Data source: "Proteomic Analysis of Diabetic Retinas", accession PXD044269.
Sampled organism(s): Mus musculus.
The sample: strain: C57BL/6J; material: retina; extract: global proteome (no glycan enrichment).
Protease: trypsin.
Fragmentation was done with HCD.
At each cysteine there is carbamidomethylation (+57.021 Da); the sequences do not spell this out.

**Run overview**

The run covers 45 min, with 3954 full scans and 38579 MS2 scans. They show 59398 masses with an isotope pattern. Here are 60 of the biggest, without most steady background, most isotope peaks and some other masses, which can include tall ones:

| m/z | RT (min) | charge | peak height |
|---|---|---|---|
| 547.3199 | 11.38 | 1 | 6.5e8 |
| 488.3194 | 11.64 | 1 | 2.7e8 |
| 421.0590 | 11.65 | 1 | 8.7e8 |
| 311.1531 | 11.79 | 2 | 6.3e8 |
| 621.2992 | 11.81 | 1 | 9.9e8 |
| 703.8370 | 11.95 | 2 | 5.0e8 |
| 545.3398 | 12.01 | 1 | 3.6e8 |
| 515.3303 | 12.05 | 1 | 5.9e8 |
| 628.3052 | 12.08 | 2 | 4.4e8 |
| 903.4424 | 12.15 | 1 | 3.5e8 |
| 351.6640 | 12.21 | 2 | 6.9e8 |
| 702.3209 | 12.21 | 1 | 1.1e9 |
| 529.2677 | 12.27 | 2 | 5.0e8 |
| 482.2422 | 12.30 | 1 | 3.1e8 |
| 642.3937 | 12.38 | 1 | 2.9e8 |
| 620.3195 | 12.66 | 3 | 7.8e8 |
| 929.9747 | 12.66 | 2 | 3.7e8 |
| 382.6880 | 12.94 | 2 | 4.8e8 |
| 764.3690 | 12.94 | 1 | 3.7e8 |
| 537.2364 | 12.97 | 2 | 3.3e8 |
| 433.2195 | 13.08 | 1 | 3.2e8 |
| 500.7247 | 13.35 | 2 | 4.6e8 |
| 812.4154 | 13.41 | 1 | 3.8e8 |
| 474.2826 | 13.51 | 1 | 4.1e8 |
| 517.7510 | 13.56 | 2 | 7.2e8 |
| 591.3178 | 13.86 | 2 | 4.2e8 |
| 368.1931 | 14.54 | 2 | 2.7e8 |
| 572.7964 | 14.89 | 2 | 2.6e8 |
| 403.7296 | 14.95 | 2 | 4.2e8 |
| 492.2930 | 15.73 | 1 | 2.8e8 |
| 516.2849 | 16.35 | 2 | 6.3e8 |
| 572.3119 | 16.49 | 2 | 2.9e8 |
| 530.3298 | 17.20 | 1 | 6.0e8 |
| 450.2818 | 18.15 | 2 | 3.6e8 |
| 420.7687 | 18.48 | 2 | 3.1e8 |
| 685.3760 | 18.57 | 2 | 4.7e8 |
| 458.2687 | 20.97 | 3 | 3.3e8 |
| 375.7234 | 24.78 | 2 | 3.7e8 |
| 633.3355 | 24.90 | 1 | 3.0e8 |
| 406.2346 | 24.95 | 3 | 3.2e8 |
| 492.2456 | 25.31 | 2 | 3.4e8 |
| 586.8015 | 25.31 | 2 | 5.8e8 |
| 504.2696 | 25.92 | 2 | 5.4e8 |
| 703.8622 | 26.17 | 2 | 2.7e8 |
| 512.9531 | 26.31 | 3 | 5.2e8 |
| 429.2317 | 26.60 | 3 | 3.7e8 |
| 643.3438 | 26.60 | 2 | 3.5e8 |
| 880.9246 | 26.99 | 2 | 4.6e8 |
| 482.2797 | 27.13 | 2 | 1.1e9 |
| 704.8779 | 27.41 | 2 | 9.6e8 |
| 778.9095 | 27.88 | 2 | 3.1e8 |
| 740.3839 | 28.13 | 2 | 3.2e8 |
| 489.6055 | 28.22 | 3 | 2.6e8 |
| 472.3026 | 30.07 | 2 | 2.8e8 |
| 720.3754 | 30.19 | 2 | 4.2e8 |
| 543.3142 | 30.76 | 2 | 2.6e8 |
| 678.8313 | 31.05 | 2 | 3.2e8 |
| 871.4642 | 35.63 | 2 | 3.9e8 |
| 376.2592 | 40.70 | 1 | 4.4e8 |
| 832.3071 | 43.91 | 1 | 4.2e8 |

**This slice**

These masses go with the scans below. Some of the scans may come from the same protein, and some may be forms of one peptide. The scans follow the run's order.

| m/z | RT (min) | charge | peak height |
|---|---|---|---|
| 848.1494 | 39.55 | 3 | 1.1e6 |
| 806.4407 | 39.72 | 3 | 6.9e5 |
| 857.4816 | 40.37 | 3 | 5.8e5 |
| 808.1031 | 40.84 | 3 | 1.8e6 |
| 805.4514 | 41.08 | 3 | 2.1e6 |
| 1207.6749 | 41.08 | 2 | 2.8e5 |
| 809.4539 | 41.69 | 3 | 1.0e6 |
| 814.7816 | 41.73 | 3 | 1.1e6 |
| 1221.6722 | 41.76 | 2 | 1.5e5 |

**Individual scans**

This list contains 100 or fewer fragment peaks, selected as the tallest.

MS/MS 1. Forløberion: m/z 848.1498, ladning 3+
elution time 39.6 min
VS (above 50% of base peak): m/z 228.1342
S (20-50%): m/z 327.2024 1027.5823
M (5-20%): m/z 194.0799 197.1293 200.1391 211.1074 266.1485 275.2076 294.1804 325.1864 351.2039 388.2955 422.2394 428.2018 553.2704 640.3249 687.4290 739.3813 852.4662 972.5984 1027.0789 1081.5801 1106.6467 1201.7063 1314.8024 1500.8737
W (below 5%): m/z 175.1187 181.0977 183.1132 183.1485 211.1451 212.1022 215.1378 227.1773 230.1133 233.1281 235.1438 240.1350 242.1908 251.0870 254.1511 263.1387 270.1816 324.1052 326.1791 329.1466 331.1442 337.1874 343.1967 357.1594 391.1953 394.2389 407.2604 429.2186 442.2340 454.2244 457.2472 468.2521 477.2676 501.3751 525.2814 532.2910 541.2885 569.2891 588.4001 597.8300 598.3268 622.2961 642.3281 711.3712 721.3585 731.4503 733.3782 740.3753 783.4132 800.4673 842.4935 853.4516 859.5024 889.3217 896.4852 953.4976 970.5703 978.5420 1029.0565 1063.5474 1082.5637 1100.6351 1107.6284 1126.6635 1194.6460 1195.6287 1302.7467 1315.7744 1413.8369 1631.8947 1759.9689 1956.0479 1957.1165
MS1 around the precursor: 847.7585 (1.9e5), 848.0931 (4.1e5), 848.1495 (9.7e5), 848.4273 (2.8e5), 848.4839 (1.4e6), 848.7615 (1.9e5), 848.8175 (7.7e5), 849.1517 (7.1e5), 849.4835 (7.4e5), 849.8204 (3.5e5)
Proposed peptides: {"VQVYPPVGAMSVLTQLQE(me)SLLKK": 0.90}
From: S-arrestin (Sag, P20443)
Ion assignments:
a2: 200.1391
b2-NH3: 211.1074
b2: 228.1342
PVG internal: 254.1511
y2: 275.2076
PPV internal: 294.1804
PVGA internal: 325.1864
b3: 327.2024
LTQ internal: 343.1967
PPVG internal: 351.2039
y3: 388.2955
QVY internal: 391.1953
PPVGA internal: 422.2394
y4: 501.3751
y5: 588.4001
y7-NH3: 842.4935
y8: 972.5984
y19^2: 1027.0789
y19^2+i: 1027.5823
y10: 1201.7063
y11: 1314.8024
y13: 1500.8737
y16: 1759.9689

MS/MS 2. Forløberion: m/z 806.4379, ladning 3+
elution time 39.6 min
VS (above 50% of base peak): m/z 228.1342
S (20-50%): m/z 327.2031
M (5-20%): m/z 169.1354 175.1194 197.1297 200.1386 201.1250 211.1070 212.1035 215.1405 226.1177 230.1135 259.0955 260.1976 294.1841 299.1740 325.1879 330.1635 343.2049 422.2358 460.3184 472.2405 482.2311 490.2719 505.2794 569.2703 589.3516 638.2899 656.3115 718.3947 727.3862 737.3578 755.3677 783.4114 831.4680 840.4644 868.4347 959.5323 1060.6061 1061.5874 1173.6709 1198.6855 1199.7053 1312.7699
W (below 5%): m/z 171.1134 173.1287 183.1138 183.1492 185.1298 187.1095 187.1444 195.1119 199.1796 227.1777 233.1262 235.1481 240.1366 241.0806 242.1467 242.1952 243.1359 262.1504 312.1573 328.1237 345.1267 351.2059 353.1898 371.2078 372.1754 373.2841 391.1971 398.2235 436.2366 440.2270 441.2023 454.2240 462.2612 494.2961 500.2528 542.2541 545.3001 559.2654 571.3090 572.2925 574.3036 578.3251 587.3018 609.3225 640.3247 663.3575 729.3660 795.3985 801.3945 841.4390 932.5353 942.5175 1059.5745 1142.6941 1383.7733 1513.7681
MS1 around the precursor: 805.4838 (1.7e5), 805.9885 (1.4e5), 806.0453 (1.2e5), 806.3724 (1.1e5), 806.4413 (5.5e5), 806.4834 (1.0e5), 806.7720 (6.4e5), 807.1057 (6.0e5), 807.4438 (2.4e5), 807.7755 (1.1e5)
Proposed peptides: {"VQVYPPVGAM(ox)SVLTQLQ(deam)ESLLK": 0.98}
From: S-arrestin (Sag, P20443)
Ion assignments:
y3^2: 187.1444
a2: 200.1386
b2-NH3: 211.1070
b2: 228.1342
y2: 260.1976
PPV internal: 294.1841
ESL-H2O internal: 312.1573
PVGA internal: 325.1879
b3: 327.2031
ESL internal: 330.1635
PPVG internal: 351.2059
LQ(deam)E internal: 372.1754
y3: 373.2841
QVY internal: 391.1971
y4: 460.3184
TQLQ(deam) internal: 472.2405
b4: 490.2719
y10-H2O^2: 578.3251
y5: 589.3516
y6: 718.3947
y7: 831.4680
b8: 840.4644
y8-NH3: 942.5175
y8: 959.5323
y9: 1060.6061
y10: 1173.6709

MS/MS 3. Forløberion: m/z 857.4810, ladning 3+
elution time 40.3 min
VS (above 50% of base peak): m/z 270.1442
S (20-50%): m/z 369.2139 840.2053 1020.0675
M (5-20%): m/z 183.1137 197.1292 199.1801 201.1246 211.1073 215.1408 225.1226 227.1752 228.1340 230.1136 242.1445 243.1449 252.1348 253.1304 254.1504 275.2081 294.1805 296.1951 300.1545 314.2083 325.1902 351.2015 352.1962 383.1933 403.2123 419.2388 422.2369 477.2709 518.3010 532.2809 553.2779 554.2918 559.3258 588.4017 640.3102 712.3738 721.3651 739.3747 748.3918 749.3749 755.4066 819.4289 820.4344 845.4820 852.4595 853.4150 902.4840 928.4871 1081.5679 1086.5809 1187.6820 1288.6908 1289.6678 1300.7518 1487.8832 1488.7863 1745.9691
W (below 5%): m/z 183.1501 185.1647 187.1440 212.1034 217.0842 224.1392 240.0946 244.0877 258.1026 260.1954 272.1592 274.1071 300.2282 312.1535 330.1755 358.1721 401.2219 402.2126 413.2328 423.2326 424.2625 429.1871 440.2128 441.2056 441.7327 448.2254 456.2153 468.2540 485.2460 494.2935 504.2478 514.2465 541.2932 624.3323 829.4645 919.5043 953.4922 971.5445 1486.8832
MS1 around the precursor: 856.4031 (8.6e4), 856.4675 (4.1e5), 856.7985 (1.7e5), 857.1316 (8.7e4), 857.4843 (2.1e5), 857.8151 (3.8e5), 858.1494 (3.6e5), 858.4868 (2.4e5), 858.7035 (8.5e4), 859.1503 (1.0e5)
Proposed peptides: {"(ac)-VQVYPPVGAMSVLTQLQESLLKK": 0.40}
From: S-arrestin (Sag, P20443), if the peptide is right
Ion assignments:
VGA internal: 228.1340
a2: 242.1445
b2-H2O: 252.1348
PVG internal: 254.1504
b2: 270.1442
y2: 275.2081
PPV internal: 294.1805
b3-H2O: 351.2015
YPP internal: 358.1721
b3: 369.2139
PPVGA internal: 422.2369
b4: 532.2809
PPVGAM internal: 553.2779
y5: 588.4017
b9: 953.4922
y18^2: 971.5445
y19^2: 1020.0675
y10: 1187.6820
y11: 1300.7518
y13: 1486.8832
y13+i: 1487.8832
y16: 1745.9691

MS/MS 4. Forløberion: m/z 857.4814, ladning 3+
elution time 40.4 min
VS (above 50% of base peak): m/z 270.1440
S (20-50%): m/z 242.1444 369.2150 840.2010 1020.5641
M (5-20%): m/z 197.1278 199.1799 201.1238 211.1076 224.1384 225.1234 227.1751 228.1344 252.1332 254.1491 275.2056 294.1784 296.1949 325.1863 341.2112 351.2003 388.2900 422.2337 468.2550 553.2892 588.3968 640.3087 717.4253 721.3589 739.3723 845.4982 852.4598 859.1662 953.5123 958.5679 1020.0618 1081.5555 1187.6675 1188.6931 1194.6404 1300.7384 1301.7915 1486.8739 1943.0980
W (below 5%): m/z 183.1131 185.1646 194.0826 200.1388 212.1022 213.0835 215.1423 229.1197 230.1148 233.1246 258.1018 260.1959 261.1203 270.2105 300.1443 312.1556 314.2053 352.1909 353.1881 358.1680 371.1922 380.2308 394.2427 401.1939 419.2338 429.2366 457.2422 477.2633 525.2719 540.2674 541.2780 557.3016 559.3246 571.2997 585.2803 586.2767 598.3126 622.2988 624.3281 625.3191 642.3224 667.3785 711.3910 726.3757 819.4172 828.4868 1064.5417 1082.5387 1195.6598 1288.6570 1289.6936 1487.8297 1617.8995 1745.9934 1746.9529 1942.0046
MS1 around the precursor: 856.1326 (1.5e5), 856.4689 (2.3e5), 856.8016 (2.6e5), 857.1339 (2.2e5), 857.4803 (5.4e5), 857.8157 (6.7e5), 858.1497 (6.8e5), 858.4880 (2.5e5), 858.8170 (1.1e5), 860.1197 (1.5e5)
Against scan 1, the neutral mass is about 27.99 Da heavier. Shared peaks include scan 1's y2, y3 and y5.
Proposed peptides: {"(ac)-VQVYPPVGAMSVLTQLQESLLKK": 0.85}
From: S-arrestin (Sag, P20443)
Ion assignments:
VGA internal: 228.1344
a2: 242.1444
b2-H2O: 252.1332
PVG internal: 254.1491
b2: 270.1440
y2: 275.2056
PPV internal: 294.1784
VLT-H2O internal: 296.1949
VLT internal: 314.2053
PVGA internal: 325.1863
a3: 341.2112
b3-H2O: 351.2003
b3-NH3: 352.1909
b3: 369.2150
LQE internal: 371.1922
y3: 388.2900
PPVGA internal: 422.2337
VYPP internal: 457.2422
y5: 588.3968
b6: 726.3757
y7-NH3: 828.4868
y7: 845.4982
b9: 953.5123
y8: 958.5679
y19^2: 1020.0618
y19^2+i: 1020.5641
y10: 1187.6675
y13: 1486.8739
y14: 1617.8995
y16: 1745.9934

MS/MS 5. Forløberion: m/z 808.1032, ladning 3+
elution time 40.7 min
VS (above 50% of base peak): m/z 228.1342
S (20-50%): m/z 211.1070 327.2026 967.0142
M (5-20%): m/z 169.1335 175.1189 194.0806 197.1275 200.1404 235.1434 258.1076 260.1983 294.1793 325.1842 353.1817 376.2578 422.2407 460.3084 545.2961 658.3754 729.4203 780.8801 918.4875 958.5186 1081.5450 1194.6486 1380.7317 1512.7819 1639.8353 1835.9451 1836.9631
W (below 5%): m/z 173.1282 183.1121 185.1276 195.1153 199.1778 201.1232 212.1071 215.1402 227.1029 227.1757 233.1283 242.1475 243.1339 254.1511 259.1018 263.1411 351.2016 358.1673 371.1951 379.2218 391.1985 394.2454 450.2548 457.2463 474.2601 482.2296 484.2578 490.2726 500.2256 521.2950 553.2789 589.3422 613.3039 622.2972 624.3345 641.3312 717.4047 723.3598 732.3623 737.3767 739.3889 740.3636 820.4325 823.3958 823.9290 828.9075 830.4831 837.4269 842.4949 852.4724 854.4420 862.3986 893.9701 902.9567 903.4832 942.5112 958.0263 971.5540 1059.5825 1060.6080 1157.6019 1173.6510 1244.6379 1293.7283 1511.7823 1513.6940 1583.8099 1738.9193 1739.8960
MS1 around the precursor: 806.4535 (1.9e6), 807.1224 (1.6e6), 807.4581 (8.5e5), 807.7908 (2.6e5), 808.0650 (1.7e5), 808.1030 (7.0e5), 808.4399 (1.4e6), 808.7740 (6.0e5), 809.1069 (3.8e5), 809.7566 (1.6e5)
Against scan 2, the neutral mass is about 5.00 Da heavier. The peaks in common include that scan's b2, b3, y2 and y4.
Proposed peptides: {"VQVYPPVGAMSVLTQLQESLLK + a sodium ion in place of a proton (+21.982 Da) (site open)": 0.90}
From: S-arrestin (Sag, P20443)
Ion assignments:
PV-CO internal: 169.1335
SL-CO internal: 173.1282
SL-H2O internal: 183.1121
PV internal: 197.1275
a2: 200.1404
SL internal: 201.1232
b2-NH3: 211.1070
b2: 228.1342
QL internal: 242.1475
y2: 260.1983
PPV internal: 294.1793
PVGA internal: 325.1842
b3: 327.2026
PPVG internal: 351.2016
y4: 460.3084
PPVGAM internal: 553.2789
y6: 739.3889
y15^2: 820.4325
y7: 852.4724
y17^2: 918.4875
y18-H2O^2: 958.0263
y18-NH3^2: 958.5186
y18^2: 967.0142
y10: 1194.6486
y11: 1293.7283
y13: 1511.7823
y13+i: 1512.7819
y15: 1639.8353
y16: 1738.9193
y17: 1835.9451
y17+i: 1836.9631

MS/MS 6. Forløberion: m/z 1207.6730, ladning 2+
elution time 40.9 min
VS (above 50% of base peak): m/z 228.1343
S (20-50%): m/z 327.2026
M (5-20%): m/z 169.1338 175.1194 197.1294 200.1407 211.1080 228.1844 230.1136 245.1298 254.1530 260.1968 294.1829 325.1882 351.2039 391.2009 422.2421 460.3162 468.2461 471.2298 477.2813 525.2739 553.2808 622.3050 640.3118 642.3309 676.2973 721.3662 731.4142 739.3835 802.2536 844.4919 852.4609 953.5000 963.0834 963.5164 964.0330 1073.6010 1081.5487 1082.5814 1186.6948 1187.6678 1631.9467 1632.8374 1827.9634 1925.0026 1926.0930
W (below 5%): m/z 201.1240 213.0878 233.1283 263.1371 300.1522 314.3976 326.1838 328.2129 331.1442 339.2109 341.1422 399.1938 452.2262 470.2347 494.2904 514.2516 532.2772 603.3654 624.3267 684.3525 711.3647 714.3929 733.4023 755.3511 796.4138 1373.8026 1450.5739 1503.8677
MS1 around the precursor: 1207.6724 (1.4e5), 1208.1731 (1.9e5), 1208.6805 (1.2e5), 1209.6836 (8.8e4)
Proposed peptides: {"VQVYPPVGAMSVLTQLQE(me)SLLK": 0.40}
From: S-arrestin (Sag, P20443), if the peptide is right
Ion assignments:
a2: 200.1407
b2-NH3: 211.1080
b2: 228.1343
y2: 260.1968
PPV internal: 294.1829
PVGA internal: 325.1882
b3: 327.2026
PPVG internal: 351.2039
PPVGA internal: 422.2421
y4: 460.3162
PPVGAM internal: 553.2808
y5: 603.3654
y6-NH3: 714.3929
y9: 1073.6010
y10: 1186.6948
y13: 1503.8677

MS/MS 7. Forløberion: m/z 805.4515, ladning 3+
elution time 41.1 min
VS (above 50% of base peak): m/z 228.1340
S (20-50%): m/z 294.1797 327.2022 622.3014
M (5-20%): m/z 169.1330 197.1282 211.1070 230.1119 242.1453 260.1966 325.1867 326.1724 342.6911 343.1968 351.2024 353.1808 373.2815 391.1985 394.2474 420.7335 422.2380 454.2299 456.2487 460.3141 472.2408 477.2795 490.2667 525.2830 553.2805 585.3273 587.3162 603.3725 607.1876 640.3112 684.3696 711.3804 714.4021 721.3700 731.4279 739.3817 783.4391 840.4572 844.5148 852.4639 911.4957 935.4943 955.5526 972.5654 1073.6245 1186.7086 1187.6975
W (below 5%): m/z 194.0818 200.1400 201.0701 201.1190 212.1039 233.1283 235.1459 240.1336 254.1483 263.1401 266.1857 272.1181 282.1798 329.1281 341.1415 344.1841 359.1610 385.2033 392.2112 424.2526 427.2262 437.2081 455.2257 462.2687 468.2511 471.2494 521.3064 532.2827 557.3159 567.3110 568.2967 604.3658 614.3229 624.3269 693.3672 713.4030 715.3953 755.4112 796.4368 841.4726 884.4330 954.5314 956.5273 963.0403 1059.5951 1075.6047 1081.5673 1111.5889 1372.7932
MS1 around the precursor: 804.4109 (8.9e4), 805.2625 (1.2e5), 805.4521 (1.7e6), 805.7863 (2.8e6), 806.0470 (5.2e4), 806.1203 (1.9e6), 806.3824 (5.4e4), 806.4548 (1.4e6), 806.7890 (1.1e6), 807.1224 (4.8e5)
Compared with scan 1, the neutral mass is about 128.09 Da lighter. Recurring here: that scan's b2 and b3. Moved by the same mass: that scan's y3 to 260.1966 (y2 here), y4 to 373.2815 (y3 here), y5 to 460.3141 (y4 here), y8 to 844.5148 (y7 here), y10 to 1073.6245 (y9 here).
Proposed peptides: {"VQVYPPVGAMSVLTQLQE(me)SLLK": 0.90}
From: S-arrestin (Sag, P20443)
Ion assignments:
PV-CO internal: 169.1330
PV internal: 197.1282
a2: 200.1400
b2-NH3: 211.1070
TQ-H2O internal: 212.1039
b2: 228.1340
TQ internal: 230.1119
VY-CO internal: 235.1459
PVG internal: 254.1483
y2: 260.1966
VY internal: 263.1401
PPV internal: 294.1797
PVGA internal: 325.1867
E(me)SL-H2O internal: 326.1724
b3: 327.2022
LTQ internal: 343.1968
E(me)SL internal: 344.1841
PPVG internal: 351.2024
y3: 373.2815
QVY internal: 391.1985
PPVGA internal: 422.2380
y4: 460.3141
a4: 462.2687
LQE(me)S internal: 472.2408
b4: 490.2667
PPVGAM internal: 553.2805
b5: 587.3162
y5: 603.3725
b6: 684.3696
y6-NH3: 714.4021
y6: 731.4279
b7: 783.4391
b8: 840.4572
y7: 844.5148
b9: 911.4957
y18-NH3^2: 954.5314
y8-NH3: 955.5526
y18^2: 963.0403
y8: 972.5654
y9: 1073.6245
y10: 1186.7086
y12: 1372.7932

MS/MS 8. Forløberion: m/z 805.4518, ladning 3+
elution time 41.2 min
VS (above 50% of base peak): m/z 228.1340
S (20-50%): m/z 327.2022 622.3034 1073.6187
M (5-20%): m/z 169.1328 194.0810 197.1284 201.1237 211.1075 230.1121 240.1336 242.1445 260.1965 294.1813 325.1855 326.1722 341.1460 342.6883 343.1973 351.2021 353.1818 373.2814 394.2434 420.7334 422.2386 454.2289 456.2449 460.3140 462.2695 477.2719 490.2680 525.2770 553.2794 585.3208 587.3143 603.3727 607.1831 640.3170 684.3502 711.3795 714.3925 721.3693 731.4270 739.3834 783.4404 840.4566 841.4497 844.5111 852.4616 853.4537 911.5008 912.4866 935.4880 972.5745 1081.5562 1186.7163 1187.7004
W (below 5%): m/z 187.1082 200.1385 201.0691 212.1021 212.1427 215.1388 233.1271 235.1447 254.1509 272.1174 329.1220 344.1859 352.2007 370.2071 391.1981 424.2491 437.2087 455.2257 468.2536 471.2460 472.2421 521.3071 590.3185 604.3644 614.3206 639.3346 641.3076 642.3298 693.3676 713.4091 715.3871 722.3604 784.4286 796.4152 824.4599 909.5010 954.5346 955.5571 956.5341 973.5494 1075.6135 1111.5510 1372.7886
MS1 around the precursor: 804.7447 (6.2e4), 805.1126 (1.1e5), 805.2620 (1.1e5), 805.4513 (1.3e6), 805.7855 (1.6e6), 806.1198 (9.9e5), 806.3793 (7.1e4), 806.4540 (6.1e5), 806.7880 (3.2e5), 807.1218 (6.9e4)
Same precursor as scan 7 and at about the same time. Shared peaks include that scan's y4, y5, y6, y7, y8, y9, y10 and y12.
Proposed peptides: {"VQVYPPVGAMSVLTQLQE(me)SLLK": 0.90}
From: S-arrestin (Sag, P20443)
Ion assignments:
PV-CO internal: 169.1328
SV internal: 187.1082
PV internal: 197.1284
a2: 200.1385
SL internal: 201.1237
b2-NH3: 211.1075
TQ-H2O internal: 212.1021
LT internal: 215.1388
b2: 228.1340
TQ internal: 230.1121
PVG internal: 254.1509
y2: 260.1965
PPV internal: 294.1813
PVGA internal: 325.1855
b3: 327.2022
LTQ internal: 343.1973
PPVG internal: 351.2021
QLQ internal: 370.2071
y3: 373.2814
QVY internal: 391.1981
PPVGA internal: 422.2386
y4: 460.3140
a4: 462.2695
LQE(me)S internal: 472.2421
b4: 490.2680
PPVGAM internal: 553.2794
b5: 587.3143
y5: 603.3727
y6-H2O: 713.4091
y6-NH3: 714.3925
y6: 731.4270
b7: 783.4404
b8: 840.4566
y7: 844.5111
b9: 911.5008
y18-NH3^2: 954.5346
y8-NH3: 955.5571
y8: 972.5745
y9: 1073.6187
b11-H2O: 1111.5510
y10: 1186.7163
y12: 1372.7886

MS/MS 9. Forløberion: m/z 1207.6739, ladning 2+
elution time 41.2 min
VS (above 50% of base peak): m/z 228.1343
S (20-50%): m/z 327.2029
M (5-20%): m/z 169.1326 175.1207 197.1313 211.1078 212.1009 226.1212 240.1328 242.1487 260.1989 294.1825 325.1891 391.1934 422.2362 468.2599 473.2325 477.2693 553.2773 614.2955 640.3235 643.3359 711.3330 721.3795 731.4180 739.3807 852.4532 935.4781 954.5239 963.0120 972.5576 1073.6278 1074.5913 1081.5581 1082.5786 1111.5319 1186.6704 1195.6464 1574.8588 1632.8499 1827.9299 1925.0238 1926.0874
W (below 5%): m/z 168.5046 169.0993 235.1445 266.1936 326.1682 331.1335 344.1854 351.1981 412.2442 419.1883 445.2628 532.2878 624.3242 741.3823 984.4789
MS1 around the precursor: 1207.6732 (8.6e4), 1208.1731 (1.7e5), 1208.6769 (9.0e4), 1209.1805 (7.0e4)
Proposed peptides: {"VQVYPPVGAMSVLTQLQE(me)SLLK": 0.35}
From: S-arrestin (Sag, P20443), if the peptide is right
Ion assignments:
b2-NH3: 211.1078
b2: 228.1343
y2: 260.1989
PPV internal: 294.1825
PVGA internal: 325.1891
b3: 327.2029
b4-NH3: 473.2325
PPVGAM internal: 553.2773
y6: 731.4180
y18-NH3^2: 954.5239
y8: 972.5576
y9: 1073.6278
y14: 1574.8588

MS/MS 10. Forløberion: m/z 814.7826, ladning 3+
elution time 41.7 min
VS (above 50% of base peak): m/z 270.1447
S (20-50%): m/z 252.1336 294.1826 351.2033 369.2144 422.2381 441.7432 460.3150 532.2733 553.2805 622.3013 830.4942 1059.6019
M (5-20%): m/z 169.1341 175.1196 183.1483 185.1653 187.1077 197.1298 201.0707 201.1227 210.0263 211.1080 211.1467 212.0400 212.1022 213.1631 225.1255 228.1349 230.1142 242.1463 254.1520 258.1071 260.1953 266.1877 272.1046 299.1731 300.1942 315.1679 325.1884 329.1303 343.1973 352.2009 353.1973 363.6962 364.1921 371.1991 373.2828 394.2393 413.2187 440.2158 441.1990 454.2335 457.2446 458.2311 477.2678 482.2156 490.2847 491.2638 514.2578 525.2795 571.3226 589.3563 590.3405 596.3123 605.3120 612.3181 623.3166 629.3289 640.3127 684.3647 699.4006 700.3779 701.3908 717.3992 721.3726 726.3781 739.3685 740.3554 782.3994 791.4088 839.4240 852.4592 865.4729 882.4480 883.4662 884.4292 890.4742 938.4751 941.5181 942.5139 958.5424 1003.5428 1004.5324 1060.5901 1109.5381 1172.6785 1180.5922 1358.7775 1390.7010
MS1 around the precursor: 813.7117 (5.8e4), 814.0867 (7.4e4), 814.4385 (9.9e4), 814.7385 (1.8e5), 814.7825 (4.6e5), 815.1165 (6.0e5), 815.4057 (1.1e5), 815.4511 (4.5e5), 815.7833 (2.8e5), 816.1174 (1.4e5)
Against scan 4, the neutral mass is about 128.10 Da lighter. Shared peaks include scan 4's b2, b3 and b6. Moved by the same mass: that scan's y3 to 260.1953 (y2 here), y13 to 1358.7775 (y12 here).
Proposed peptides: {"(ac)-VQVYPPVGAMSVLTQLQESLLK": 0.85}
From: S-arrestin (Sag, P20443)
Ion assignments:
VGA internal: 228.1349
a2: 242.1463
b2-H2O: 252.1336
y2: 260.1953
b2: 270.1447
PPV internal: 294.1826
PVGA internal: 325.1884
LTQ internal: 343.1973
b3-H2O: 351.2033
b3: 369.2144
y3: 373.2828
PPVGA internal: 422.2381
VYPP internal: 457.2446
y4: 460.3150
b4-H2O: 514.2578
b4: 532.2733
PPVGAM internal: 553.2805
y5: 589.3563
b5: 629.3289
y6-H2O: 699.4006
y6-NH3: 700.3779
b6: 726.3781
y7: 830.4942
y8-NH3: 941.5181
y8-NH3+i: 942.5139
y8: 958.5424
y9: 1059.6019
y10: 1172.6785
y12: 1358.7775

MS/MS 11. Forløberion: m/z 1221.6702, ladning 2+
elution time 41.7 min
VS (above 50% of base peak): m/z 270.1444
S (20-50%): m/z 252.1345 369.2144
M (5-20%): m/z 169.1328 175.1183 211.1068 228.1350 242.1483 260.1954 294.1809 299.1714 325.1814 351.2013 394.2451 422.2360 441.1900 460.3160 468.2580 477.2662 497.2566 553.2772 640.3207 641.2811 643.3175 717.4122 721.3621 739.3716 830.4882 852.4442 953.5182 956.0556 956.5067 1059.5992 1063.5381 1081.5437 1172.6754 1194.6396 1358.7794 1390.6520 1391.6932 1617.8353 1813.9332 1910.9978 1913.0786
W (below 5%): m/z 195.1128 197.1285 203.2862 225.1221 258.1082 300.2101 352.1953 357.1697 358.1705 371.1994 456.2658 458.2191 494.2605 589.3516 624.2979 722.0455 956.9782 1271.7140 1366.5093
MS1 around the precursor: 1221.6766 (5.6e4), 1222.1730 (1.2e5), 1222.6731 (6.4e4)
The same neutral mass as scan 10, at another charge and at about the same time. The peaks in common include that scan's b3, y2, y4, y5, y7, y9, y10 and y12.
Proposed peptides: {"(ac)-VQVYPPVGAMSVLTQLQESLLK": 0.85}
From: S-arrestin (Sag, P20443)
Ion assignments:
PV-CO internal: 169.1328
PP internal: 195.1128
PV internal: 197.1285
QV internal: 228.1350
a2: 242.1483
b2-H2O: 252.1345
QE internal: 258.1082
y2: 260.1954
b2: 270.1444
PPV internal: 294.1809
b3-H2O: 351.2013
b3: 369.2144
PPVGA internal: 422.2360
LQES internal: 458.2191
y4: 460.3160
PPVGAM internal: 553.2772
y5: 589.3516
y6: 717.4122
y7: 830.4882
b9: 953.5182
y9: 1059.5992
y10: 1172.6754
y12: 1358.7794

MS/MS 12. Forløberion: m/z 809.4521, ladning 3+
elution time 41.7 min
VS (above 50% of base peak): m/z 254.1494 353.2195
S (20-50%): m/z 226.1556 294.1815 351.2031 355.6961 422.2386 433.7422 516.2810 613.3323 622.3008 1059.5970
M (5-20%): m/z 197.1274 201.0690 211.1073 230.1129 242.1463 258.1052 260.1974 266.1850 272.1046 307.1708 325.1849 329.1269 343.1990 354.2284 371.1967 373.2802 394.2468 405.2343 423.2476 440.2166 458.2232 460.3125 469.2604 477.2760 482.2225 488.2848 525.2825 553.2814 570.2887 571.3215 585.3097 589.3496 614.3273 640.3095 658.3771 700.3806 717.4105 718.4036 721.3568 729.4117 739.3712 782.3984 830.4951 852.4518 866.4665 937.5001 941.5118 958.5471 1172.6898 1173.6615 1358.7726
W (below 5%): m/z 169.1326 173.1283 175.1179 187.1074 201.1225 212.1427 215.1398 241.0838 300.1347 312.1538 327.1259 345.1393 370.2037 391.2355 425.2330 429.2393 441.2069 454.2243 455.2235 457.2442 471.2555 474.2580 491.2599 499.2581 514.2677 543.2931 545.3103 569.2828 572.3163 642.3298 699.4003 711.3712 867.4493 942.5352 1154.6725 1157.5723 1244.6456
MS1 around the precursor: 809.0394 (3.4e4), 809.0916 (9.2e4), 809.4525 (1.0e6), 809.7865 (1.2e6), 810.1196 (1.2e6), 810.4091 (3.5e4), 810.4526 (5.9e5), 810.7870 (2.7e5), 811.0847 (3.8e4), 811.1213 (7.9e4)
Against scan 8, this peptide measures about 12.00 Da heavier. Recurring here: scan 8's y2, y3 and y4.
Proposed peptides: {"(+26)-VQVYPPVGAMSVLTQLQESLLK": 0.90}
From: S-arrestin (Sag, P20443)
Ion assignments:
PV-CO internal: 169.1326
SL-CO internal: 173.1283
SV internal: 187.1074
PV internal: 197.1274
SL internal: 201.1225
LT internal: 215.1398
a2: 226.1556
TQ internal: 230.1129
b2: 254.1494
QE internal: 258.1052
y2: 260.1974
PPV internal: 294.1815
PVGA internal: 325.1849
QES-H2O internal: 327.1259
LTQ internal: 343.1990
QES internal: 345.1393
PPVG internal: 351.2031
b3: 353.2195
y3: 373.2802
PPVGA internal: 422.2386
VYPP internal: 457.2442
LQES internal: 458.2232
y4: 460.3125
TQLQ internal: 471.2555
a4: 488.2848
b4-NH3: 499.2581
b4: 516.2810
PPVGAM internal: 553.2814
y5: 589.3496
b5: 613.3323
y6-H2O: 699.4003
y6-NH3: 700.3806
y6: 717.4105
y7: 830.4951
b8: 866.4665
b9: 937.5001
y8-NH3: 941.5118
y8: 958.5471
y9: 1059.5970
y10-H2O: 1154.6725
y10: 1172.6898
y12: 1358.7726

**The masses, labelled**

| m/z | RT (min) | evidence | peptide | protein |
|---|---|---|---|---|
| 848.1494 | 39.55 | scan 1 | VQVYPPVGAMSVLTQLQE(me)SLLKK | Sag |
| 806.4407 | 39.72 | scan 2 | VQVYPPVGAM(ox)SVLTQLQ(deam)ESLLK | Sag |
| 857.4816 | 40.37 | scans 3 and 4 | (ac)-VQVYPPVGAMSVLTQLQESLLKK | Sag |
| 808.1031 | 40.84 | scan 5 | VQVYPPVGAMSVLTQLQESLLK with a sodium ion in place of a proton (+21.982 Da) (unlocalised) | Sag |
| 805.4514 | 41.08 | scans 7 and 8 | VQVYPPVGAMSVLTQLQE(me)SLLK | Sag |
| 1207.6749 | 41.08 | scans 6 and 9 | VQVYPPVGAMSVLTQLQE(me)SLLK (only a guess) | Sag, if the peptide is right |
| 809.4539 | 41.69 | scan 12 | (+26)-VQVYPPVGAMSVLTQLQESLLK | Sag |
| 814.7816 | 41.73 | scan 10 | (ac)-VQVYPPVGAMSVLTQLQESLLK | Sag |
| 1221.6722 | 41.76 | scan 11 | (ac)-VQVYPPVGAMSVLTQLQESLLK | Sag |

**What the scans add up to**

- Scans 1, 2, 4, 5, 7, 8, 10, 11 and 12: 2 peptides of S-arrestin (Sag, P20443). These scans cover residues 89-111 of its 403 residues. Scans 3, 6 and 9 may belong here too.